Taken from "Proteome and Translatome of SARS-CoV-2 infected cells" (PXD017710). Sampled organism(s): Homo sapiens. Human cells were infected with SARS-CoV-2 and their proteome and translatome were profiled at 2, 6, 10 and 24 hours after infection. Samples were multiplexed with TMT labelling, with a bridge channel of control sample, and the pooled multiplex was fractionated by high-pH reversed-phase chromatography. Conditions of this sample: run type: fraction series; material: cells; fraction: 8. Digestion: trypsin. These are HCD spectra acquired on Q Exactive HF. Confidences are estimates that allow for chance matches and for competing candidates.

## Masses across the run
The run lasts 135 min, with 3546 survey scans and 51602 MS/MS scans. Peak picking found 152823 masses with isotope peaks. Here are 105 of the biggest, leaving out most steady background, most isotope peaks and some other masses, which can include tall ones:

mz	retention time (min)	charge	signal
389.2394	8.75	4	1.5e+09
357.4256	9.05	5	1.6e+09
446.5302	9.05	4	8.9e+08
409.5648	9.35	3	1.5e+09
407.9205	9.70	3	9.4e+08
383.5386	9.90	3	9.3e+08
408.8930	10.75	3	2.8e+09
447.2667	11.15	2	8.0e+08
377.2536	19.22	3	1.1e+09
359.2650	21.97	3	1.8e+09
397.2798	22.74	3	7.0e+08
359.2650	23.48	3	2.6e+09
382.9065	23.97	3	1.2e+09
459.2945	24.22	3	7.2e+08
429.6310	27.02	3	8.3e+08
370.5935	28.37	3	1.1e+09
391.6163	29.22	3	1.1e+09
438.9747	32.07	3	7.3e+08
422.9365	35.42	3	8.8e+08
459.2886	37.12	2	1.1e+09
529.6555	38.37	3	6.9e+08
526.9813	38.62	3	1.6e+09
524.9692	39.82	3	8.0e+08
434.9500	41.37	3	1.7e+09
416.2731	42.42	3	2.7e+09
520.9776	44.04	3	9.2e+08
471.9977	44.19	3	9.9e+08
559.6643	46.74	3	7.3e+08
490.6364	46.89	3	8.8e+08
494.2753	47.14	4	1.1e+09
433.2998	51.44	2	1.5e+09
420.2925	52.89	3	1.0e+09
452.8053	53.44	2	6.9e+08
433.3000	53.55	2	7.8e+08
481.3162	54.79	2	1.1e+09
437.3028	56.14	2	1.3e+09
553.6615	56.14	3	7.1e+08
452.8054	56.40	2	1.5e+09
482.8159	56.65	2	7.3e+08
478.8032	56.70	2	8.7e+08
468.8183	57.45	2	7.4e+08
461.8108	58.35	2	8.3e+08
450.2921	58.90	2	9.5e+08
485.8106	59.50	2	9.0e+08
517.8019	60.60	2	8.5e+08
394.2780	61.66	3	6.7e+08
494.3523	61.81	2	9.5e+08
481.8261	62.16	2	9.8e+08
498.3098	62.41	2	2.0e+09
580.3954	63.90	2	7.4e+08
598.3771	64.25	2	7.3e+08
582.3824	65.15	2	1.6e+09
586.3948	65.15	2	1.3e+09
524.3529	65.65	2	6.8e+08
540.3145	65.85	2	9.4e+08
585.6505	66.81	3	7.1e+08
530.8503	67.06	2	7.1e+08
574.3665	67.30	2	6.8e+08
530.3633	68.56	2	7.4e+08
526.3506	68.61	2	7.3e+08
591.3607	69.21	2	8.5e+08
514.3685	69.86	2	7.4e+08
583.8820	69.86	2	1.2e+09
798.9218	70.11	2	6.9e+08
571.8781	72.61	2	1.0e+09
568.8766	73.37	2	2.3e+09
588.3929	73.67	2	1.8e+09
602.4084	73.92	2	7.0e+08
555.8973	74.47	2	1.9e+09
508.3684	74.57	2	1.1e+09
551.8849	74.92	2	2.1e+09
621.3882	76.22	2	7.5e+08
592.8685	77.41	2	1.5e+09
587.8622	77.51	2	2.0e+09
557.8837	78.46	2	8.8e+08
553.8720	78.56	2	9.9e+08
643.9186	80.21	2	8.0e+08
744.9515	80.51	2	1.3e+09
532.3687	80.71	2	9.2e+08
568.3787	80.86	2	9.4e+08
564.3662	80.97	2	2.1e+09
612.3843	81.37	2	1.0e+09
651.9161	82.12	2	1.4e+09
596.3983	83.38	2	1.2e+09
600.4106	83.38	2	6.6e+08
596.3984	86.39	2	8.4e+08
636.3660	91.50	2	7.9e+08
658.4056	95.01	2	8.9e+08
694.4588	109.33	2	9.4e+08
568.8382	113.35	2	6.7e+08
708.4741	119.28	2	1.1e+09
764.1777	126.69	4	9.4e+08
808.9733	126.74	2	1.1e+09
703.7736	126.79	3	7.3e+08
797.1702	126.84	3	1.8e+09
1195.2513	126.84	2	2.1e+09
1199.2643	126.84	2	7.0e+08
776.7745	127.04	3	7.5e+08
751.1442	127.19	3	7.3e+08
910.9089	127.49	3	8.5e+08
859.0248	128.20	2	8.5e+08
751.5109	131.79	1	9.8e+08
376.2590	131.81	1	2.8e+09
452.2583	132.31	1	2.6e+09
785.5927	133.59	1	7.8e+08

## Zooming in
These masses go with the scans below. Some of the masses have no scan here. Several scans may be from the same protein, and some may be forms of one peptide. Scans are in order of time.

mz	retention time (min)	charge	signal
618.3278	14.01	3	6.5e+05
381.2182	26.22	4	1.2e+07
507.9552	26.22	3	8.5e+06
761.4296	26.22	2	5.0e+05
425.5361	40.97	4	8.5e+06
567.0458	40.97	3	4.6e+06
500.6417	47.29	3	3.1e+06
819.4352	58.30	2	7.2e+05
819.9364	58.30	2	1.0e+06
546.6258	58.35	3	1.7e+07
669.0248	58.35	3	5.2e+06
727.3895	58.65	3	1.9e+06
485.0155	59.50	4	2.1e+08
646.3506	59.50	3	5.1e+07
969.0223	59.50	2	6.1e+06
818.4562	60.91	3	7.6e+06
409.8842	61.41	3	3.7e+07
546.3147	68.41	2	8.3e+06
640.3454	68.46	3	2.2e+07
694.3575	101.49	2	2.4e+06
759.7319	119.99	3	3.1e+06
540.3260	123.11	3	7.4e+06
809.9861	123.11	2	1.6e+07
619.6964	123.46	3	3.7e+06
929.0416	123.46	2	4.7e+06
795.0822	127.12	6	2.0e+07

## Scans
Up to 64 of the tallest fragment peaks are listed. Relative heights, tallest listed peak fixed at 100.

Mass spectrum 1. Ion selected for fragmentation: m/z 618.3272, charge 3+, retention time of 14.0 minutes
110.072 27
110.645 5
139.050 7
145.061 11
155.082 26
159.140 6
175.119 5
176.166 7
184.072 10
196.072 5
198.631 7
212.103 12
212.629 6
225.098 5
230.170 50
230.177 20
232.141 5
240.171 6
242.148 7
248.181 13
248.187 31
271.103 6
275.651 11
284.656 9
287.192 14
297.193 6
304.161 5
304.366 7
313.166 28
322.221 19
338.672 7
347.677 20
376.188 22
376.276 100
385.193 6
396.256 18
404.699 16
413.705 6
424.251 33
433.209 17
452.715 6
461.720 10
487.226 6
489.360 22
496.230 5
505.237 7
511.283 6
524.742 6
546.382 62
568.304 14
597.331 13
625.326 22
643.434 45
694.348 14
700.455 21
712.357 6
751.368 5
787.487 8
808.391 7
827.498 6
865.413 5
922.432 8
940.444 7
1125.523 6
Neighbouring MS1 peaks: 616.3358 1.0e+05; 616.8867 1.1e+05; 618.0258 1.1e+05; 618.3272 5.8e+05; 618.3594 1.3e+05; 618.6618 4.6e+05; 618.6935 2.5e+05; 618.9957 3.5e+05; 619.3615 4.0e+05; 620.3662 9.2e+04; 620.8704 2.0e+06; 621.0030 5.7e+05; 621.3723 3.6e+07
Peak labels: -
Match: no peptide assigned

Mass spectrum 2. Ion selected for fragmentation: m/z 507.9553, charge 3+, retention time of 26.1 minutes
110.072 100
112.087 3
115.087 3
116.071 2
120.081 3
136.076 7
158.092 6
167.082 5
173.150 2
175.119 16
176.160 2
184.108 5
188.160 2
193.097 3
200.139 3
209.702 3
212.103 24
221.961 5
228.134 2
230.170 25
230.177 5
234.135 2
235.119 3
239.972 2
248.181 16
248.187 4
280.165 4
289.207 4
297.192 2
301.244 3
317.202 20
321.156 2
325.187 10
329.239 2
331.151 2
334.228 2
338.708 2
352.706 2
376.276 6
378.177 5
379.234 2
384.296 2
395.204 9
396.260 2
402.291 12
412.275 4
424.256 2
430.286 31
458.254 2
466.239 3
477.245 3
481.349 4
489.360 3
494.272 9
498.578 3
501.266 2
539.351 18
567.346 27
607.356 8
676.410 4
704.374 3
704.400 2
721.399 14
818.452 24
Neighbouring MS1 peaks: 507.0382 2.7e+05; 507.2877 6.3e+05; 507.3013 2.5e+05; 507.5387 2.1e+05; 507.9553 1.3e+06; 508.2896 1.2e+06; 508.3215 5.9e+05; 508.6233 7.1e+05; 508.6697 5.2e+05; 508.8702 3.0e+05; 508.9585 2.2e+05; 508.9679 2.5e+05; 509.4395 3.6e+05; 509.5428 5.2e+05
Peak labels:
- 175.119: y(1) +R
- 395.204: y(3) +GY
- 494.272: y(4) +V
- 607.356: y(5) +I
- 721.399: y(6) +N
- 818.452: y(7) +P
- 317.202: b(1) +[TMT6plex]-S
- 430.286: b(2) +L
- 567.346: b(3) +H
- 704.400: b(4) +H
- 352.706: b(4)^2
- 458.254: b(6)^2 +PN
- 158.092: y(1)-NH3
- 321.156: y(2)-NH3
- 378.177: y(3)-NH3
- 477.245: y(4)-NH3
- 704.374: y(6)-NH3
- 412.275: b(2)-H2O
- 289.207: a(1)
- 402.291: a(2)
- 539.351: a(3)
- 676.410: a(4)
- 184.108: int(PN-CO)
- 200.139: int(NI-CO)
- 212.103: int(PN)
- 228.134: int(NI)
- 235.119: int(HP)
- 325.187: int(PNI)
- 424.256: int(PNIV)
- 110.072: H immonium
- 112.087: R-NH3 immonium
- 136.076: Y immonium
- 230.170: cleaved tag
Match: [TMT6plex]-SLHHPNIVGYR (0.99)

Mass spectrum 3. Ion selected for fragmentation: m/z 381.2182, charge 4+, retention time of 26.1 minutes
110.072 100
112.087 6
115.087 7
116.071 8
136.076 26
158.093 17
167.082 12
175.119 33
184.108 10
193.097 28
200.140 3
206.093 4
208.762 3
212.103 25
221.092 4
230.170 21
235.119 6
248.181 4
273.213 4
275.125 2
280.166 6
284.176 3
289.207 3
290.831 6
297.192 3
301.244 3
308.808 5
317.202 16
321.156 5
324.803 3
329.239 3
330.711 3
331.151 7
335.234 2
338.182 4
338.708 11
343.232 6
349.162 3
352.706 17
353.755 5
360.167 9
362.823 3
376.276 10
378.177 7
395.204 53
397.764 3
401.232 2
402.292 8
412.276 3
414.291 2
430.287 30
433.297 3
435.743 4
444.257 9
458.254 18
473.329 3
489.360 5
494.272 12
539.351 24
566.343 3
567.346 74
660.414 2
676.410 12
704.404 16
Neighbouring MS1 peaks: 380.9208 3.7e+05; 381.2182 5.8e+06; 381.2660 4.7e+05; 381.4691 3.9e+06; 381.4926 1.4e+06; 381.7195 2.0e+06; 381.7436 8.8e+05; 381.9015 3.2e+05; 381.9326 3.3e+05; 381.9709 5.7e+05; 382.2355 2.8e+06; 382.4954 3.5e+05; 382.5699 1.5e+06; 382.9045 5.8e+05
The same neutral mass as scan 2, in a different charge state and at about the same time. The peaks in common include scan 2's b(2), b(3), b(4), b(4)^2, b(6)^2, y(1), y(3) and y(4).
Peak labels:
- 175.119: y(1) +R
- 338.182: y(2) +Y
- 395.204: y(3) +G
- 494.272: y(4) +V
- 317.202: b(1) +[TMT6plex]-S
- 430.287: b(2) +L
- 567.346: b(3) +H
- 284.176: b(3)^2
- 704.404: b(4) +H
- 352.706: b(4)^2
- 401.232: b(5)^2 +P
- 458.254: b(6)^2 +N
- 158.093: y(1)-NH3
- 321.156: y(2)-NH3
- 378.177: y(3)-NH3
- 412.276: b(2)-H2O
- 289.207: a(1)
- 402.292: a(2)
- 539.351: a(3)
- 676.410: a(4)
- 184.108: int(PN-CO)
- 193.097: int(GY-CO)
- 212.103: int(PN)
- 221.092: int(GY)
- 235.119: int(HP)
- 275.125: int(HH)
- 349.162: int(HPN)
- 110.072: H immonium
- 112.087: R-NH3 immonium
- 136.076: Y immonium
- 230.170: cleaved tag
Match: [TMT6plex]-SLHHPNIVGYR (0.99)

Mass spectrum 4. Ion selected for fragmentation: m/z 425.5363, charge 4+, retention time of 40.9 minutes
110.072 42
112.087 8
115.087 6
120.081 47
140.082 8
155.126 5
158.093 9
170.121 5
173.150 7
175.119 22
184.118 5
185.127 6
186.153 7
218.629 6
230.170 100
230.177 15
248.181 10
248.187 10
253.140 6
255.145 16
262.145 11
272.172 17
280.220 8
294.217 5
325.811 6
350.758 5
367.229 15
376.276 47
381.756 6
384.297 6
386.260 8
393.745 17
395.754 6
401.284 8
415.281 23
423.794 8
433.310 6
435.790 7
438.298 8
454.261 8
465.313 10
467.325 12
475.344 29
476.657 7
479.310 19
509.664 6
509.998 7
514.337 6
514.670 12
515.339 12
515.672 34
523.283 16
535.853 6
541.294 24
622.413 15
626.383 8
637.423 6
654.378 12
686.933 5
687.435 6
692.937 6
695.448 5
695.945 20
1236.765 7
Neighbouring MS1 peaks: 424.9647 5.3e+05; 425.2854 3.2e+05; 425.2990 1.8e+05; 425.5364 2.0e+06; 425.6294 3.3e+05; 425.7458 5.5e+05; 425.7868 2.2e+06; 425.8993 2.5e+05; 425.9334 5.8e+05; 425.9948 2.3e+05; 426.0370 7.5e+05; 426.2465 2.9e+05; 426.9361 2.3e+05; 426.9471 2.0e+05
Peak labels:
- 175.119: y(1) +R
- 272.172: y(2) +P
- 435.790: y(5)^2 +QLK[TMT6plex]
- 294.217: b(1)^2 +[TMT6plex]-K[TMT6plex]
- 350.758: b(2)^2 +L
- 415.281: b(3)^2 +E
- 479.310: b(4)^2 +Q
- 535.853: b(5)^2 +L
- 476.657: b(6)^3 +K[TMT6plex]
- 158.093: y(1)-NH3
- 255.145: y(2)-NH3
- 112.087: R-NH3 immonium
- 230.170: cleaved tag
Match: [TMT6plex]-K[TMT6plex]LEQLK[TMT6plex]PR (0.99)

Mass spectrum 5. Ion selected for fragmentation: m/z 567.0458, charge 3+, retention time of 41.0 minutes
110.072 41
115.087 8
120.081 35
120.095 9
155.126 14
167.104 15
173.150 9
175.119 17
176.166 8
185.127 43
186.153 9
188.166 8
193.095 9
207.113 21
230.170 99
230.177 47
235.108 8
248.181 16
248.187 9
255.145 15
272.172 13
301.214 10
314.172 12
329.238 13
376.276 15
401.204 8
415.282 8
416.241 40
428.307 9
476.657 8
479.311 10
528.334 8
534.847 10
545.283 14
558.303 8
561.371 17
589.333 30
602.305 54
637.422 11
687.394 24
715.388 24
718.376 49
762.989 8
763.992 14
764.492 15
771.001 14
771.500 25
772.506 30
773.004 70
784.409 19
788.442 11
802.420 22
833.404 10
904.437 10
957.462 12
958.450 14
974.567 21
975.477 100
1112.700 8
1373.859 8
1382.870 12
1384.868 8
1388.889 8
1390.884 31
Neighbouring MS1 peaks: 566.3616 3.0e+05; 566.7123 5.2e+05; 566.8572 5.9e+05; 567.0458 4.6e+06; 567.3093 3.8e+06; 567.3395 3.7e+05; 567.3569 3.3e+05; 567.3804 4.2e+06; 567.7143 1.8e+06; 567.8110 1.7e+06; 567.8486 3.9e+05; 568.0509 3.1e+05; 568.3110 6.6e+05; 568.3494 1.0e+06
Same neutral mass as scan 4, in a different charge state and at about the same time. Shared peaks include scan 4's b(3)^2, b(4)^2, y(1) and y(2).
Peak labels:
- 175.119: y(1) +R
- 272.172: y(2) +P
- 1112.700: y(7)
- 415.282: b(3)^2 +[TMT6plex]-K[TMT6plex]LE
- 479.311: b(4)^2 +Q
- 255.145: y(2)-NH3
- 561.371: prec-NH3^3
- 230.170: cleaved tag
Match: [TMT6plex]-K[TMT6plex]LEQLK[TMT6plex]PR (0.90)

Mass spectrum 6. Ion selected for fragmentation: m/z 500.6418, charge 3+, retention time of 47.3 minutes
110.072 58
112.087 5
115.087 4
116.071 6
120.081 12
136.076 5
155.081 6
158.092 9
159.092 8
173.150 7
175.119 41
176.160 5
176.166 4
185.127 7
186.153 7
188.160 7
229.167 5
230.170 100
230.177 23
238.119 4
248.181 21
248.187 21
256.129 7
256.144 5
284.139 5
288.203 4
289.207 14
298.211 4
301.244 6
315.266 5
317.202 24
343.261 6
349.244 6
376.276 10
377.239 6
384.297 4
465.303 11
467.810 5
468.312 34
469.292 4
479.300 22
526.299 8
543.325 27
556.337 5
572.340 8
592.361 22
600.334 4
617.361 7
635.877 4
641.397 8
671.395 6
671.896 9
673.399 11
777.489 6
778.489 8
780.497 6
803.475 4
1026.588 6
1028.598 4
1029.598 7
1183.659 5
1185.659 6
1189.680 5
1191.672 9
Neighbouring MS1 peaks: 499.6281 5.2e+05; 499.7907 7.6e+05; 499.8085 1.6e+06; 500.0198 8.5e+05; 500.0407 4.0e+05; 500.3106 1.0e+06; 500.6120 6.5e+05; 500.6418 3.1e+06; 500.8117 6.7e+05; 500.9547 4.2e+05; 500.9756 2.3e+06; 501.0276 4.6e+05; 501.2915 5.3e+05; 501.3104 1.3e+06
Peak labels:
- 175.119: y(1) +R
- 288.203: y(2) +L
- 543.325: y(5) +PGT
- 592.361: y(8)^2 +PWK[TMT6plex]
- 317.202: b(1) +[TMT6plex]-S
- 600.334: b(3) +PW
- 479.300: b(4)^2 +K[TMT6plex]
- 556.337: b(6)^2 +PG
- 158.092: y(1)-NH3
- 526.299: y(5)-NH3
- 289.207: a(1)
- 572.340: a(3)
- 238.119: int(PGT-H2O)
- 256.129: int(PGT)
- 641.397: int(PWK[TMT6plex])
- 112.087: R-NH3 immonium
- 159.092: W immonium
- 230.170: cleaved tag
Match: [TMT6plex]-SPWK[TMT6plex]PGTLR (0.99)

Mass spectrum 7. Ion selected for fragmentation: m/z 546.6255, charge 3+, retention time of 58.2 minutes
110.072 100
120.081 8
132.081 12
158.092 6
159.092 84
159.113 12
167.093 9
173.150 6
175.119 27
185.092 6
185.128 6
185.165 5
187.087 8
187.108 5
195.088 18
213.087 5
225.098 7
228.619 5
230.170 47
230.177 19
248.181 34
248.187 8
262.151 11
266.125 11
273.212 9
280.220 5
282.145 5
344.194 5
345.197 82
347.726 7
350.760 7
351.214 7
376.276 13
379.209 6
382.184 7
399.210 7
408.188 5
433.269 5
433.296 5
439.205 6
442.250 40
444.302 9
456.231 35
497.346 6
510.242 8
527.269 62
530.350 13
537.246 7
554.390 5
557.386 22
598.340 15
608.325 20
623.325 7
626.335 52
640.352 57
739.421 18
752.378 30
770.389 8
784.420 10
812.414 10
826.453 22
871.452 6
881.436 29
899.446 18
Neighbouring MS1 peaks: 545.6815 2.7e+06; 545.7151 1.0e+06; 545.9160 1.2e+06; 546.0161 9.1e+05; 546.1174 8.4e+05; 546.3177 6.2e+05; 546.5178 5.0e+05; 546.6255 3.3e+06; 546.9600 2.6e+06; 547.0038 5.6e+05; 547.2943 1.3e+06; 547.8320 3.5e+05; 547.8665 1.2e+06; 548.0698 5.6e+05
Peak labels:
- 175.119: y(1) +R
- 262.151: y(2) +S
- 399.210: y(3) +H
- 456.231: y(4) +G
- 228.619: y(4)^2
- 527.269: y(5) +A
- 640.352: y(6) +L
- 739.421: y(7) +V
- 826.453: y(8) +S
- 345.197: b(1) +[TMT6plex]-D
- 442.250: b(2) +P
- 626.335: b(4) +PS
- 812.414: b(5) +W
- 899.446: b(6) +S
- 158.092: y(1)-NH3
- 382.184: y(3)-NH3
- 439.205: y(4)-NH3
- 510.242: y(5)-NH3
- 623.325: y(6)-NH3
- 608.325: b(4)-H2O
- 881.436: b(6)-H2O
- 598.340: a(4)
- 784.420: a(5)
- 871.452: a(6)
- 159.113: int(SV-CO)
- 167.093: int(GH-CO)
- 185.092: int(PS)
- 185.128: int(LA)
- 187.108: int(SV)
- 195.088: int(GH)
- 225.098: int(HS)
- 266.125: int(AGH)
- 282.145: int(PPS)
- 379.209: int(LAGH)
- 110.072: H immonium
- 159.092: W immonium
- 230.170: cleaved tag
Match: [TMT6plex]-DPPSWSVLAGHSR (0.99)

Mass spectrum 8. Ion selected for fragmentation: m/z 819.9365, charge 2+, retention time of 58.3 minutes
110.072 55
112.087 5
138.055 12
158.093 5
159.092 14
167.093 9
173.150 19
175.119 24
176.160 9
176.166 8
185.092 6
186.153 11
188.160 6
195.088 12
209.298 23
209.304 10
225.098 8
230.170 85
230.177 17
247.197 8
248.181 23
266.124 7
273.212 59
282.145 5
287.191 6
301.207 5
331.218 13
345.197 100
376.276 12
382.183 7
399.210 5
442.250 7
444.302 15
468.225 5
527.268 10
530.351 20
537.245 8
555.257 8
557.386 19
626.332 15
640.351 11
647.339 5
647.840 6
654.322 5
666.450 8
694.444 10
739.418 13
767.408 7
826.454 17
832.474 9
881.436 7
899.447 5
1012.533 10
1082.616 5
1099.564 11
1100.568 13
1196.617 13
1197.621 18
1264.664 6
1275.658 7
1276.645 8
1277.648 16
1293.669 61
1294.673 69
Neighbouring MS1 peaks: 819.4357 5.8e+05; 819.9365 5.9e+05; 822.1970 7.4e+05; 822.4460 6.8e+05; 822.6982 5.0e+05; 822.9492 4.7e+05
Peak labels:
- 175.119: y(1) +R
- 399.210: y(3) +HS
- 527.268: y(5) +AG
- 640.351: y(6) +L
- 739.418: y(7) +V
- 826.454: y(8) +S
- 1012.533: y(9) +W
- 1099.564: y(10) +S
- 1196.617: y(11) +P
- 1293.669: y(12) +P
- 647.339: y(12)^2
- 345.197: b(1) +[TMT6plex]-D
- 442.250: b(2) +P
- 626.332: b(4) +PS
- 899.447: b(6) +WS
- 158.093: y(1)-NH3
- 382.183: y(3)-NH3
- 1275.658: y(12)-H2O
- 1276.645: y(12)-NH3
- 881.436: b(6)-H2O
- 266.124: int(AGH)
- 282.145: int(PPS)
- 468.225: int(PPSW)
- 555.257: int(PPSWS)
- 654.322: int(PPSWSV)
- 110.072: H immonium
- 112.087: R-NH3 immonium
- 159.092: W immonium
- 230.170: cleaved tag
- 647.840: y(12)^2+i
- 1100.568: y(10)+i
- 1197.621: y(11)+i
- 1277.648: y(12)-NH3+i
- 1294.673: y(12)+i
Match: [TMT6plex]-DPPSWSVLAGHSR with an M+1 precursor (0.99)

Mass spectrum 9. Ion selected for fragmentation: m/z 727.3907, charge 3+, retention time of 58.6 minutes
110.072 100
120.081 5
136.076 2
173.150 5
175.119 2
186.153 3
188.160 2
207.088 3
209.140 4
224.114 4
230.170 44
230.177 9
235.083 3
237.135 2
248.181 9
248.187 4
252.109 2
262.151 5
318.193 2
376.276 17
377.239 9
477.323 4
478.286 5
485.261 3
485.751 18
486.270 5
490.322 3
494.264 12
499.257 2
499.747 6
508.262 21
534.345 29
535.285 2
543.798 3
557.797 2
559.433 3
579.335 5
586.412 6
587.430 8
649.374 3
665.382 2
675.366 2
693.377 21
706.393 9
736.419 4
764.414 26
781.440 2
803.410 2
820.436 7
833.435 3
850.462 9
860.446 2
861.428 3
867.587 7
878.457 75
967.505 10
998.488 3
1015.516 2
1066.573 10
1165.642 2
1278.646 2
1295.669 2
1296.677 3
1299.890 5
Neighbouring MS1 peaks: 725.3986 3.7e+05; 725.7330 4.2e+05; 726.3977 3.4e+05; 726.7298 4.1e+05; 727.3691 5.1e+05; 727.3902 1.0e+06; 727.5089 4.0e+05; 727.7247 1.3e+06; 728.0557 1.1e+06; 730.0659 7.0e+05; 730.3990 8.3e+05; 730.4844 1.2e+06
Peak labels:
- 376.276: y(1) +K[TMT6plex]
- 477.323: y(2) +T
- 534.345: y(3) +G
- 649.374: y(4) +D
- 706.393: y(5) +G
- 820.436: y(6) +N
- 967.505: y(7) +F
- 1066.573: y(8) +V
- 1165.642: y(9) +V
- 377.239: b(1) +[TMT6plex]-F
- 478.286: b(2) +T
- 579.335: b(3) +T
- 693.377: b(4) +N
- 764.414: b(5) +A
- 878.457: b(6) +N
- 1015.516: b(7) +H
- 508.262: b(7)^2
- 557.797: b(8)^2 +V
- 803.410: y(6)-NH3
- 675.366: b(4)-H2O
- 860.446: b(6)-H2O
- 861.428: b(6)-NH3
- 998.488: b(7)-NH3
- 499.257: b(7)-H2O^2
- 499.747: b(7)-NH3^2
- 665.382: a(4)
- 736.419: a(5)
- 850.462: a(6)
- 209.140: int(HV-CO)
- 224.114: int(NH-CO)
- 237.135: int(HV)
- 252.109: int(NH)
- 110.072: H immonium
- 120.081: F immonium
- 230.170: cleaved tag
Match: [TMT6plex]-FTTNANHVVFNGDGTK[TMT6plex] (0.99)

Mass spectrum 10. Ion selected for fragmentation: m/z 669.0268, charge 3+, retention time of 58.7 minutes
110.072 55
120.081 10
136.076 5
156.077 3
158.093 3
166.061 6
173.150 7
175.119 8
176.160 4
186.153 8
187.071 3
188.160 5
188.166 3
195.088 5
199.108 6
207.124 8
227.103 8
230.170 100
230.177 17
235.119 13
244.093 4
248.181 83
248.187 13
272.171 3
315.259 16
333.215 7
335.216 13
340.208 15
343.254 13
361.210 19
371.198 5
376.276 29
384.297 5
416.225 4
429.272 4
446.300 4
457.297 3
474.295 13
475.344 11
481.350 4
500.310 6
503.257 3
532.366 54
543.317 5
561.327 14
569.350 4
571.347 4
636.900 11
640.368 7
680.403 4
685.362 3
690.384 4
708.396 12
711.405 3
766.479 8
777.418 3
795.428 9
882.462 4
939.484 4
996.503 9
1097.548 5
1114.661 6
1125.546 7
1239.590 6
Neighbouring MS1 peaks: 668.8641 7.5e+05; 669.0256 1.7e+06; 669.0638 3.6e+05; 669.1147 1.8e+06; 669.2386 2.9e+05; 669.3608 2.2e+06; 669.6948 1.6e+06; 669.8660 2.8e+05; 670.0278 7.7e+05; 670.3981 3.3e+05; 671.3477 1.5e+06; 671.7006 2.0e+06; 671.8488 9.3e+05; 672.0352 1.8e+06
Peak labels:
- 376.276: y(1) +K[TMT6plex]
- 475.344: y(2) +V
- 532.366: y(3) +G
- 335.216: y(4)^2 +H
- 766.479: y(5) +P
- 361.210: b(1) +[TMT6plex]-M
- 474.295: b(2) +I
- 561.327: b(3) +S
- 708.396: b(4) +F
- 795.428: b(5) +S
- 882.462: b(6) +S
- 939.484: b(7) +G
- 996.503: b(8) +G
- 1125.546: b(9) +E
- 1239.590: b(10) +N
- 543.317: b(3)-H2O
- 690.384: b(4)-H2O
- 777.418: b(5)-H2O
- 333.215: a(1)
- 446.300: a(2)
- 680.403: a(4)
- 1097.548: a(9)
- 187.071: int(GE)
- 195.088: int(HG)
- 207.124: int(PH-CO)
- 235.119: int(PH)
- 244.093: int(EN)
- 110.072: H immonium
- 120.081: F immonium
- 230.170: cleaved tag
Match: [TMT6plex]-MISFSSGGENPHGVK[TMT6plex] (0.99)

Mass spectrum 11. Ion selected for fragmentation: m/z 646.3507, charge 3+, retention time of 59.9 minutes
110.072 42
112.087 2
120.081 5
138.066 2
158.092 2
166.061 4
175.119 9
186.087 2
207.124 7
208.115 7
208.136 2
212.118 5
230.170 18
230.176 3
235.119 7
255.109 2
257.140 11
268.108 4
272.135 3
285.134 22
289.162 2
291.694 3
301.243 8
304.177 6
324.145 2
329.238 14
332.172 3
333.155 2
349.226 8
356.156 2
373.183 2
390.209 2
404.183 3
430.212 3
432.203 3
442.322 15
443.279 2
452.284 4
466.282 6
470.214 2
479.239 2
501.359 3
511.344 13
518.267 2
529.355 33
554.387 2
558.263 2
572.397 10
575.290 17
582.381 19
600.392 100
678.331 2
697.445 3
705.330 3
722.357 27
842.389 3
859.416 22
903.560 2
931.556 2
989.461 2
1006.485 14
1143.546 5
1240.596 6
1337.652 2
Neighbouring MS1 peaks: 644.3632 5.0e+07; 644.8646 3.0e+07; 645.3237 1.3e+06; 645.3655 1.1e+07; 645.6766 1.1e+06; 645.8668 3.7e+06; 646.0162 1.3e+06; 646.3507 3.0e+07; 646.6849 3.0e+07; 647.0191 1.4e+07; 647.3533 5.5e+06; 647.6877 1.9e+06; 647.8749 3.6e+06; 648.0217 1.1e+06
Peak labels:
- 175.119: y(1) +R
- 289.162: y(2) +N
- 390.209: y(3) +T
- 518.267: y(4) +Q
- 575.290: y(5) +G
- 722.357: y(6) +F
- 859.416: y(7) +H
- 430.212: y(7)^2
- 1006.485: y(8) +F
- 1143.546: y(9) +H
- 1240.596: y(10) +P
- 1337.652: y(11) +P
- 329.238: b(1) +[TMT6plex]-V
- 442.322: b(2) +L
- 529.355: b(3) +S
- 600.392: b(4) +A
- 697.445: b(5) +P
- 931.556: b(7) +PH
- 466.282: b(7)^2
- 158.092: y(1)-NH3
- 272.135: y(2)-NH3
- 373.183: y(3)-NH3
- 558.263: y(5)-NH3
- 705.330: y(6)-NH3
- 842.389: y(7)-NH3
- 989.461: y(8)-NH3
- 511.344: b(3)-H2O
- 582.381: b(4)-H2O
- 301.243: a(1)
- 501.359: a(3)
- 572.397: a(4)
- 903.560: a(7)
- 186.087: int(GQ)
- 207.124: int(PH-CO)
- 235.119: int(PH)
- 257.140: int(HF-CO)
- 285.134: int(HF)
- 332.172: int(PPH)
- 333.155: int(FGQ)
- 432.203: int(FHF)
- 470.214: int(HFGQ)
- 479.239: int(PPHF)
- 110.072: H immonium
- 112.087: R-NH3 immonium
- 120.081: F immonium
- 230.170: cleaved tag
Match: [TMT6plex]-VLSAPPHFHFGQTNR (0.99)

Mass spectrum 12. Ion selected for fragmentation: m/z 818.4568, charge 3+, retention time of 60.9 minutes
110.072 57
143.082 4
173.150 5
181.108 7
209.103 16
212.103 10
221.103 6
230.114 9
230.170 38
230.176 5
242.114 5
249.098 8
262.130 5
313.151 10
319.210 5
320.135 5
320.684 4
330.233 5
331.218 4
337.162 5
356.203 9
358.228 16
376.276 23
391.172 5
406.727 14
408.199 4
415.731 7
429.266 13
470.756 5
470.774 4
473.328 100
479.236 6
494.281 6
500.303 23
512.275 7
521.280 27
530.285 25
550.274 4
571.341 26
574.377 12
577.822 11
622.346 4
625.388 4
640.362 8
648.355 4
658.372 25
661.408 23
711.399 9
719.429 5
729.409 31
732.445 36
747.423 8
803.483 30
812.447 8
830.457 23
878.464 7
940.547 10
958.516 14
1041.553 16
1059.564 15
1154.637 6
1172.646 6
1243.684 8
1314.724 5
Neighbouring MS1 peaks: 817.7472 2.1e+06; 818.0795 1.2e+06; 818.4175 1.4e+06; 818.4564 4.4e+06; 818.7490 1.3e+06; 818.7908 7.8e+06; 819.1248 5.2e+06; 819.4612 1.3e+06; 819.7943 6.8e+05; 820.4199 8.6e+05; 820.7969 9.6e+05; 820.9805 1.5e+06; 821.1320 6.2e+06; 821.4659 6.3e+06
Peak labels:
- 376.276: y(1) +K[TMT6plex]
- 473.328: y(2) +P
- 574.377: y(3) +T
- 661.408: y(4) +S
- 732.445: y(5) +A
- 803.483: y(6) +A
- 940.547: y(7) +H
- 470.774: y(7)^2
- 812.447: y(14)^2
- 358.228: b(1) +[TMT6plex]-Q
- 429.266: b(2) +A
- 500.303: b(3) +A
- 571.341: b(4) +A
- 658.372: b(5) +S
- 729.409: b(6) +A
- 830.457: b(7) +T
- 958.516: b(8) +Q
- 1059.564: b(9) +T
- 1172.646: b(10) +I
- 1243.684: b(11) +A
- 1314.724: b(12) +A
- 640.362: b(5)-H2O
- 711.399: b(6)-H2O
- 1041.553: b(9)-H2O
- 1154.637: b(10)-H2O
- 330.233: a(1)
- 143.082: int(AA)
- 181.108: int(HA-CO)
- 209.103: int(HA)
- 212.103: int(TQ-H2O)
- 230.114: int(TQ)
- 337.162: int(AQH)
- 408.199: int(AAQH)
- 110.072: H immonium
- 230.170: cleaved tag
Match: [TMT6plex]-QAAASATQTIAAAQHAASTPK[TMT6plex] (0.99)

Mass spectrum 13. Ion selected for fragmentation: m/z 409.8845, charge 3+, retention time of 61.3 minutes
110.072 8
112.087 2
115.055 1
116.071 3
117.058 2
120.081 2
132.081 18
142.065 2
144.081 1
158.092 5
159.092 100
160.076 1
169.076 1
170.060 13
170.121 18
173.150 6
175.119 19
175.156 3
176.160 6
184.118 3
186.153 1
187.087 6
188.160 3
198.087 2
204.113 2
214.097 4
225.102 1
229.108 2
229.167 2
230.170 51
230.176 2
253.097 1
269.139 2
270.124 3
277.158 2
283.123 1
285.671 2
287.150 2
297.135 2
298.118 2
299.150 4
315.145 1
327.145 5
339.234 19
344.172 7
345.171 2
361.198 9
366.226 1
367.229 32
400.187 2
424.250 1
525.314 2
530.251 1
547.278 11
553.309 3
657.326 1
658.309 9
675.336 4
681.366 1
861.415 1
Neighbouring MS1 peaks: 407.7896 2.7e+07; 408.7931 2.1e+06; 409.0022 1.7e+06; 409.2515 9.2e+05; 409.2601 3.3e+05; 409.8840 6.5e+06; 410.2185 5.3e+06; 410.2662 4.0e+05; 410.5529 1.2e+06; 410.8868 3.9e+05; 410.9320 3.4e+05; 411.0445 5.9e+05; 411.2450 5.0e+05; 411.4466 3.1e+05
Peak labels: -
Match: unknown

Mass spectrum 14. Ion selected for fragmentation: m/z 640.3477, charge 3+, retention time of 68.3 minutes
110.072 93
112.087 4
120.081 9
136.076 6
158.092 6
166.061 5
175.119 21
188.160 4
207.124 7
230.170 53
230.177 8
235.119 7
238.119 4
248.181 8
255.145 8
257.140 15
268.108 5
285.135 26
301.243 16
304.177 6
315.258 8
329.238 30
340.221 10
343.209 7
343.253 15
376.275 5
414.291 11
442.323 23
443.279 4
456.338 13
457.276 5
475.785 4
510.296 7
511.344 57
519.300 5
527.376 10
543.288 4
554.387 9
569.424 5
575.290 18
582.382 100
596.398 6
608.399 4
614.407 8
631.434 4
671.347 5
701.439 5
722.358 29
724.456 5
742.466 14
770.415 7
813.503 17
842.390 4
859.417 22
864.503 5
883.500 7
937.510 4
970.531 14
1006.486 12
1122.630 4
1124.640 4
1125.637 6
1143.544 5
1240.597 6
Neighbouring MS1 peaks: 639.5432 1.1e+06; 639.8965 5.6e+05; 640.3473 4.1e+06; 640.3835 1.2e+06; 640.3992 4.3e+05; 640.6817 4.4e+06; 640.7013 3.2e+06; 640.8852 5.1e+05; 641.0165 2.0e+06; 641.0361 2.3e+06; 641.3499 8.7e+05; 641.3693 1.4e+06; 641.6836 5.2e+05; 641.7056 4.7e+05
Relative to scan 11, this peptide measures about 18.01 Da lighter. Recurring here: scan 11's b(2), y(1), y(5), y(6), y(7), y(8), y(9) and y(10). Shifted by that mass, divided by the ion's charge: that scan's b(3) to 511.344, b(4) to 582.382, b(7)^2 to 457.276.
Peak labels:
- 175.119: y(1) +R
- 575.290: y(5)
- 722.358: y(6) +F
- 859.417: y(7) +H
- 1006.486: y(8) +F
- 1143.544: y(9) +H
- 1240.597: y(10) +P
- 329.238: b(1) +[TMT6plex]-V
- 442.323: b(2) +L
- 511.344: b(3) +S[Dehydrated]
- 582.382: b(4) +A
- 457.276: b(7)^2 +PPH
- 158.092: y(1)-NH3
- 842.390: y(7)-NH3
- 301.243: a(1)
- 554.387: a(4)
- 207.124: int(PH-CO)
- 235.119: int(PH)
- 238.119: int(S[Dehydrated]AP)
- 257.140: int(HF-CO)
- 285.135: int(HF)
- 110.072: H immonium
- 112.087: R-NH3 immonium
- 120.081: F immonium
- 230.170: cleaved tag
Match: [TMT6plex]-VLS[Dehydrated]APPHFHFGQTNR (0.90)

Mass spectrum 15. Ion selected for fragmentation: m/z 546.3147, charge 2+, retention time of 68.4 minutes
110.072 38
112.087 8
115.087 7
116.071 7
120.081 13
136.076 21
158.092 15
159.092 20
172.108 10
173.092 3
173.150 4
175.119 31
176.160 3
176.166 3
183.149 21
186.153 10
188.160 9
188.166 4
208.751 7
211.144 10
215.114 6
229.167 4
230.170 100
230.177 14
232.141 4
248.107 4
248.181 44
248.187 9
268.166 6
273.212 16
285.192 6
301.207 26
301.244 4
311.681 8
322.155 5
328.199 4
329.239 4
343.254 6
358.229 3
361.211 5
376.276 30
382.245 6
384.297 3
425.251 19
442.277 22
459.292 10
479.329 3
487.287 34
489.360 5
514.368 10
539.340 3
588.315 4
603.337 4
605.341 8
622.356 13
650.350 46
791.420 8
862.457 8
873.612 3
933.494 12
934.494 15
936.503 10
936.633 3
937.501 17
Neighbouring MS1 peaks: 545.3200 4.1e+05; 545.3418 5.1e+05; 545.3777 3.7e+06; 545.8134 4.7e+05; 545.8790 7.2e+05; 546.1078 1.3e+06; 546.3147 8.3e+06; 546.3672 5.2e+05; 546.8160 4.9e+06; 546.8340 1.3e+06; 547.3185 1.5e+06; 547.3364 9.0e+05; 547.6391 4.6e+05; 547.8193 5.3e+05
Peak labels:
- 175.119: y(1) +R
- 232.141: y(2) +G
- 442.277: y(4) +PL
- 605.341: y(5) +Y
- 791.420: y(6) +W
- 301.207: b(1) +[TMT6plex]-A
- 487.287: b(2) +W
- 650.350: b(3) +Y
- 158.092: y(1)-NH3
- 215.114: y(2)-NH3
- 328.199: y(3)-NH3
- 425.251: y(4)-NH3
- 588.315: y(5)-NH3
- 273.212: a(1)
- 459.292: a(2)
- 622.356: a(3)
- 268.166: int(PLG)
- 112.087: R-NH3 immonium
- 136.076: Y immonium
- 159.092: W immonium
- 230.170: cleaved tag
Match: [TMT6plex]-AWYPLGR (0.98)

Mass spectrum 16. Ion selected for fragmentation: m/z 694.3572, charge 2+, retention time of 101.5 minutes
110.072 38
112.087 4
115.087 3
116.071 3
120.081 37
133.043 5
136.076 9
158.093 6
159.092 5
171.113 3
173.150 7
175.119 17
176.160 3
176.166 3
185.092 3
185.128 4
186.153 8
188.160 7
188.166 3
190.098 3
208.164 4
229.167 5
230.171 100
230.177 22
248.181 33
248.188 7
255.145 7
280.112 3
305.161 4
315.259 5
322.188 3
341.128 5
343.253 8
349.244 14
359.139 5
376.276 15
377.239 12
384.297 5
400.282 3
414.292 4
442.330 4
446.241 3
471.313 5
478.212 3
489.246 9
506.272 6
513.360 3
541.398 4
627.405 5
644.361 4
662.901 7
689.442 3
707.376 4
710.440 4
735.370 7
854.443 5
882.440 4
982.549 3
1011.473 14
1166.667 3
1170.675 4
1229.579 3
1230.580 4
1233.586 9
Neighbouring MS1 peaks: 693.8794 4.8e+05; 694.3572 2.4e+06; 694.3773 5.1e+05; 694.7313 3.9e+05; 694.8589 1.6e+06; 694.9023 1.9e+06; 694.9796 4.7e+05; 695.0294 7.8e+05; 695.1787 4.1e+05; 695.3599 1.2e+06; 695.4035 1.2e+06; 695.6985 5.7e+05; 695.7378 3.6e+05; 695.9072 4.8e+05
Peak labels:
- 175.119: y(1) +R
- 322.188: y(2) +F
- 506.272: y(4) +PS
- 1011.473: y(8)
- 377.239: b(1) +[TMT6plex]-F
- 735.370: b(4) +PTC[Carbamidomethyl]
- 882.440: b(5) +F
- 158.093: y(1)-NH3
- 305.161: y(2)-NH3
- 489.246: y(4)-NH3
- 349.244: a(1)
- 707.376: a(4)
- 854.443: a(5)
- 341.128: int(PTC[Carbamidomethyl]-H2O)
- 359.139: int(PTC[Carbamidomethyl])
- 112.087: R-NH3 immonium
- 120.081: F immonium
- 133.043: C(cam) immonium
- 230.171: cleaved tag
Match: [TMT6plex]-FPTC[Carbamidomethyl]FPSFR (0.99)

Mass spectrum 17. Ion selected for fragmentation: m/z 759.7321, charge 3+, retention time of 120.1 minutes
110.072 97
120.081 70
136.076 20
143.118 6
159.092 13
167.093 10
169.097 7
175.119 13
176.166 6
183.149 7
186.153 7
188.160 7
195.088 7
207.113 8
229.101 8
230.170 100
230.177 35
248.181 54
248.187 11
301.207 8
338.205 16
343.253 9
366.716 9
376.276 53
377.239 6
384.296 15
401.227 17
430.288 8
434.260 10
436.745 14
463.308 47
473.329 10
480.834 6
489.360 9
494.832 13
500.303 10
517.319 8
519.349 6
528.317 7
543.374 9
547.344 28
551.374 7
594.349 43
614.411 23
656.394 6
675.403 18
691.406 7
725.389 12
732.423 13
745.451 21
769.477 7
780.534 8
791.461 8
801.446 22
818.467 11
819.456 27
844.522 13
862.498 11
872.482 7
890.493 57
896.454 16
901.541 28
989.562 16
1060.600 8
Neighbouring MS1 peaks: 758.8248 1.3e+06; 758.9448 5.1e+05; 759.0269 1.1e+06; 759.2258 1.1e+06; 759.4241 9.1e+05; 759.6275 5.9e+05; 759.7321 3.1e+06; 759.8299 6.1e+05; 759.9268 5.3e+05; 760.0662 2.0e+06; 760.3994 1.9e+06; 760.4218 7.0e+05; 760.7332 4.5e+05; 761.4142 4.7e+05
Peak labels:
- 376.276: y(1) +K[TMT6plex]
- 463.308: y(2) +S
- 594.349: y(3) +M
- 725.389: y(4) +M
- 896.454: y(6) +GN
- 377.239: b(1) +[TMT6plex]-F
- 434.260: b(2) +G
- 547.344: b(3) +L
- 675.403: b(4) +Q
- 732.423: b(5) +G
- 819.456: b(6) +S
- 890.493: b(7) +A
- 989.562: b(8) +V
- 1060.600: b(9) +A
- 801.446: b(6)-H2O
- 872.482: b(7)-H2O
- 519.349: a(3)
- 791.461: a(6)
- 862.498: a(7)
- 120.081: F immonium
- 230.170: cleaved tag
Match: [TMT6plex]-FGLQGSAVASSFGNMMSK[TMT6plex] (0.99)

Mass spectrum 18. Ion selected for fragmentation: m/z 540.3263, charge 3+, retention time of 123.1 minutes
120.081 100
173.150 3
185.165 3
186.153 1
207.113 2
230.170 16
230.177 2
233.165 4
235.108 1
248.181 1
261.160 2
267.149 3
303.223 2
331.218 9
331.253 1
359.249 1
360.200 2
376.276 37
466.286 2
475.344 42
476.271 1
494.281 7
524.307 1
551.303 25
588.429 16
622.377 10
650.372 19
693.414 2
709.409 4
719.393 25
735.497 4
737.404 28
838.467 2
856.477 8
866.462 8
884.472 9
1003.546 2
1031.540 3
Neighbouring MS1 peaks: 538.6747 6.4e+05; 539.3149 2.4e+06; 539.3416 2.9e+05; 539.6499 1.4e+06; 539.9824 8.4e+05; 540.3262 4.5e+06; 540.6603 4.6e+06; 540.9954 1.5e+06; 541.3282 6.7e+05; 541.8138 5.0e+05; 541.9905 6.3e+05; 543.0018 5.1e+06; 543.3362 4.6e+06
Peak labels:
- 376.276: y(1) +K[TMT6plex]
- 475.344: y(2) +V
- 588.429: y(3) +L
- 735.497: y(4) +F
- 331.218: b(1) +[TMT6plex]-T
- 494.281: b(2) +Y
- 551.303: b(3) +G
- 650.372: b(4) +V
- 737.404: b(5) +S
- 884.472: b(6) +F
- 1031.540: b(7) +F
- 359.249: y(1)-NH3
- 476.271: b(2)-H2O
- 719.393: b(5)-H2O
- 866.462: b(6)-H2O
- 303.223: a(1)
- 466.286: a(2)
- 622.377: a(4)
- 709.409: a(5)
- 856.477: a(6)
- 1003.546: a(7)
- 207.113: int(SF-CO)
- 233.165: int(FL-CO)
- 235.108: int(SF)
- 261.160: int(FL)
- 120.081: F immonium
- 230.170: cleaved tag
Match: [TMT6plex]-TYGVSFFLVK[TMT6plex] (0.99)

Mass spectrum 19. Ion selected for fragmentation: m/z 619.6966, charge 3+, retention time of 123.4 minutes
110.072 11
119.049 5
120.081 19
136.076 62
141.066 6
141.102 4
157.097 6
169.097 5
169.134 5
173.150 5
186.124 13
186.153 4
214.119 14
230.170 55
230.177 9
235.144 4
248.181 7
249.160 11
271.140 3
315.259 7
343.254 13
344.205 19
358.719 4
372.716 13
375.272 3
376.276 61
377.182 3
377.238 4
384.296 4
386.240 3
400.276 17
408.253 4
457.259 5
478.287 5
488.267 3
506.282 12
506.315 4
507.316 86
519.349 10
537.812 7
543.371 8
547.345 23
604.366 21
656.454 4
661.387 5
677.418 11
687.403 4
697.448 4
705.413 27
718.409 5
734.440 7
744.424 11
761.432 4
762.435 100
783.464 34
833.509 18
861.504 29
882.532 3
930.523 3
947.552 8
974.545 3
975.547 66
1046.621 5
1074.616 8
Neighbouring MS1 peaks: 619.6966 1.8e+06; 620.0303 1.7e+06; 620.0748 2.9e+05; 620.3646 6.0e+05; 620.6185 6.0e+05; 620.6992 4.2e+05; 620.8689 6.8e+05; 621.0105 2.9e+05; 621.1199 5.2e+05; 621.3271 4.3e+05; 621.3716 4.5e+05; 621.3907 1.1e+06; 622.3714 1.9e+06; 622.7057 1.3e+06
Peak labels:
- 376.276: y(1) +K[TMT6plex]
- 507.316: y(2) +M
- 783.464: y(4) +YL
- 882.532: y(5) +V
- 343.254: b(1) +[TMT6plex]-L
- 400.276: b(2) +G
- 547.345: b(3) +F
- 604.366: b(4) +G
- 705.413: b(5) +T
- 762.435: b(6) +G
- 861.504: b(7) +V
- 975.547: b(8) +N
- 1074.616: b(9) +V
- 687.403: b(5)-H2O
- 744.424: b(6)-H2O
- 315.259: a(1)
- 519.349: a(3)
- 677.418: a(5)
- 734.440: a(6)
- 833.509: a(7)
- 947.552: a(8)
- 1046.621: a(9)
- 157.097: int(GV)
- 186.124: int(VN-CO)
- 214.119: int(VN)
- 271.140: int(GVN)
- 377.182: int(NVY)
- 120.081: F immonium
- 136.076: Y immonium
- 230.170: cleaved tag
Match: [TMT6plex]-LGFGTGVNVYLMK[TMT6plex] (0.99)

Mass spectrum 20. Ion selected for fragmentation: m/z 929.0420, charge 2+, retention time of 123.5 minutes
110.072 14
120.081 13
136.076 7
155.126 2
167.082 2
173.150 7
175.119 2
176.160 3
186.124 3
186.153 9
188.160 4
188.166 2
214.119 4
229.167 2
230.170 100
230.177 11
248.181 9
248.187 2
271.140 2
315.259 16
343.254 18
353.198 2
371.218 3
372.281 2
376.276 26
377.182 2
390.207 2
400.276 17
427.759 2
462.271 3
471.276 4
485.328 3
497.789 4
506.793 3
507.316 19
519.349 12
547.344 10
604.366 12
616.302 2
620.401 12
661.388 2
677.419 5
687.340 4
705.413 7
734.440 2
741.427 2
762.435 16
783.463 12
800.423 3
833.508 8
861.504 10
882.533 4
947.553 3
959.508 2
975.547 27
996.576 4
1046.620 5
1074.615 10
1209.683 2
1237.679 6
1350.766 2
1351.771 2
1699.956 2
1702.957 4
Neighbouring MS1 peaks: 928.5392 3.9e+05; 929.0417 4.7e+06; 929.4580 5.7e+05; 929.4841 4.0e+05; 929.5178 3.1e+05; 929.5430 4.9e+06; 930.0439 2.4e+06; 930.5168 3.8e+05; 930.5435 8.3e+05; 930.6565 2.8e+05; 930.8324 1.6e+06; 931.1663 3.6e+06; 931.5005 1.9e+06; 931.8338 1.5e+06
The same neutral mass as scan 19, at another charge and at about the same time. The peaks in common include that scan's b(6), b(7), b(8), b(9), y(1), y(2), y(4) and y(5).
Peak labels:
- 376.276: y(1) +K[TMT6plex]
- 507.316: y(2) +M
- 620.401: y(3) +L
- 783.463: y(4) +Y
- 882.533: y(5) +V
- 996.576: y(6) +N
- 343.254: b(1) +[TMT6plex]-L
- 400.276: b(2) +G
- 547.344: b(3) +F
- 604.366: b(4) +G
- 705.413: b(5) +T
- 762.435: b(6) +G
- 861.504: b(7) +V
- 975.547: b(8) +N
- 1074.615: b(9) +V
- 1237.679: b(10) +Y
- 1350.766: b(11) +L
- 315.259: a(1)
- 372.281: a(2)
- 519.349: a(3)
- 677.419: a(5)
- 734.440: a(6)
- 833.508: a(7)
- 947.553: a(8)
- 1046.620: a(9)
- 1209.683: a(10)
- 186.124: int(VN-CO)
- 214.119: int(VN)
- 271.140: int(GVN)
- 377.182: int(NVY)
- 120.081: F immonium
- 136.076: Y immonium
- 230.170: cleaved tag
- 1351.771: b(11)+i
Match: [TMT6plex]-LGFGTGVNVYLMK[TMT6plex] (0.99)

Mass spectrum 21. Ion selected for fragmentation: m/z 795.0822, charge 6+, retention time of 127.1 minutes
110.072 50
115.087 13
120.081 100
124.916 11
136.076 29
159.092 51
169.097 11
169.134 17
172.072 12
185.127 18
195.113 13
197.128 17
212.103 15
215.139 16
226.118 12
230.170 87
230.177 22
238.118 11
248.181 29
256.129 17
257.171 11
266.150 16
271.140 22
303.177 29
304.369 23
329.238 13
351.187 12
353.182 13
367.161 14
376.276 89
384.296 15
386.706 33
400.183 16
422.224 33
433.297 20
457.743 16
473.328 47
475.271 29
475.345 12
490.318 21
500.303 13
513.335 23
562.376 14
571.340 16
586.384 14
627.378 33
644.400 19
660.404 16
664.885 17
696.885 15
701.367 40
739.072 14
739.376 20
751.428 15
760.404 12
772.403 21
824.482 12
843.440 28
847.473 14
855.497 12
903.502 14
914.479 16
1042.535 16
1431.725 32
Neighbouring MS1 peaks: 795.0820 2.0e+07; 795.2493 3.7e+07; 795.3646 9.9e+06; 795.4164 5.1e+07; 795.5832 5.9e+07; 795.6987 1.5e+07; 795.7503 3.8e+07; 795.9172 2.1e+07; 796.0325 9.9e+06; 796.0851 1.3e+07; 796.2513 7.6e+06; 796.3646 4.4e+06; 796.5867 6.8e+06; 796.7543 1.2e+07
Peak labels:
- 376.276: y(1) +K[TMT6plex]
- 490.318: y(2) +N
- 627.378: y(3) +H
- 696.885: y(10)^2
- 475.271: b(3) +[TMT6plex]-GST
- 701.367: b(5) +PE
- 772.403: b(6) +A
- 843.440: b(7) +A
- 914.479: b(8) +A
- 1042.535: b(9) +Q
- 847.473: y(5)-CH4SO
- 664.885: y(10)-CH4SO^2
- 238.118: int(PAS-H2O)
- 256.129: int(PAS)
- 266.150: int(PPA)
- 271.140: int(AAQ)
- 353.182: int(PPAS)
- 110.072: H immonium
- 120.081: F immonium
- 159.092: W immonium
- 230.170: cleaved tag
Match: [TMT6plex]-GSTPEAAAQVVQWVSFADSDIVPPASTWVFPTLGIM[Oxidation]HHNK[TMT6plex] (0.90)

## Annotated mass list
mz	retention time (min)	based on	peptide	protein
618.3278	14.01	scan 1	unassigned	-
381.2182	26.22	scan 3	[TMT6plex]-SLHHPNIVGYR	PBK
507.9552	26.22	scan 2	[TMT6plex]-SLHHPNIVGYR	PBK
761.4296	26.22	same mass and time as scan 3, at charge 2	[TMT6plex]-SLHHPNIVGYR	PBK
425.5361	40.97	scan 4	[TMT6plex]-K[TMT6plex]LEQLK[TMT6plex]PR	TLN1 (or a close relative)
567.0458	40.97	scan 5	[TMT6plex]-K[TMT6plex]LEQLK[TMT6plex]PR	TLN1 (or a close relative)
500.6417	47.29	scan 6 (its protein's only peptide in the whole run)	[TMT6plex]-SPWK[TMT6plex]PGTLR	KIAA1671 (rests on one peptide)
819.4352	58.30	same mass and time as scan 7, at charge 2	[TMT6plex]-DPPSWSVLAGHSR	TLN1
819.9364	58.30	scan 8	[TMT6plex]-DPPSWSVLAGHSR with an M+1 precursor	TLN1
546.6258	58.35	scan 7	[TMT6plex]-DPPSWSVLAGHSR	TLN1
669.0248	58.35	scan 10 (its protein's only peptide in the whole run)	[TMT6plex]-MISFSSGGENPHGVK[TMT6plex]	P3H2 (rests on one peptide)
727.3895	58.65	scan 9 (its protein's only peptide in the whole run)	[TMT6plex]-FTTNANHVVFNGDGTK[TMT6plex]	WDHD1 (rests on one peptide)
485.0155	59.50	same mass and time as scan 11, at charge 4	[TMT6plex]-VLSAPPHFHFGQTNR	EEF1G
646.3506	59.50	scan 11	[TMT6plex]-VLSAPPHFHFGQTNR	EEF1G
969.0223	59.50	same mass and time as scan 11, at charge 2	[TMT6plex]-VLSAPPHFHFGQTNR	EEF1G
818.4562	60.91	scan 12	[TMT6plex]-QAAASATQTIAAAQHAASTPK[TMT6plex]	TLN1
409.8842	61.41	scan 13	unassigned	-
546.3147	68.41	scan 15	[TMT6plex]-AWYPLGR	STT3A (or a close relative)
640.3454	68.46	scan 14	[TMT6plex]-VLS[Dehydrated]APPHFHFGQTNR	EEF1G
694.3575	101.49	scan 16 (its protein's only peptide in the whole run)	[TMT6plex]-FPTC[Carbamidomethyl]FPSFR	ANAPC4 (rests on one peptide)
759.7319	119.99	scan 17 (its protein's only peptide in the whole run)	[TMT6plex]-FGLQGSAVASSFGNMMSK[TMT6plex]	PANK1 (rests on one peptide)
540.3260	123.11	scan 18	[TMT6plex]-TYGVSFFLVK[TMT6plex]	TLN1 (or a close relative)
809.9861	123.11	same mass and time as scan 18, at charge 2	[TMT6plex]-TYGVSFFLVK[TMT6plex]	TLN1 (or a close relative)
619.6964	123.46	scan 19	[TMT6plex]-LGFGTGVNVYLMK[TMT6plex]	PBK
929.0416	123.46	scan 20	[TMT6plex]-LGFGTGVNVYLMK[TMT6plex]	PBK
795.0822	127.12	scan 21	[TMT6plex]-GSTPEAAAQVVQWVSFADSDIVPPASTWVFPTLGIM[Oxidation]HHNK[TMT6plex]	EEF1G

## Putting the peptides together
- Scans 2, 3, 19 and 20: 2 peptides of Lymphokine-activated killer T-cell-originated protein kinase (PBK, Q96KB5). These scans cover residues 38-50 and 91-101 of its 322 residues.
- Scans 4, 5, 7, 8, 12 and 18: 4 peptides of Talin-1 (TLN1, Q9Y490). These scans cover residues 307-316, 923-943, 1626-1638 and 2322-2329 of its 2541 residues. 2 of the peptides could also come from a close relative.
- Scans 11, 14 and 21: 2 peptides of Elongation factor 1-gamma (EEF1G, P26641). These scans cover residues 31-45 and 86-125 of its 437 residues.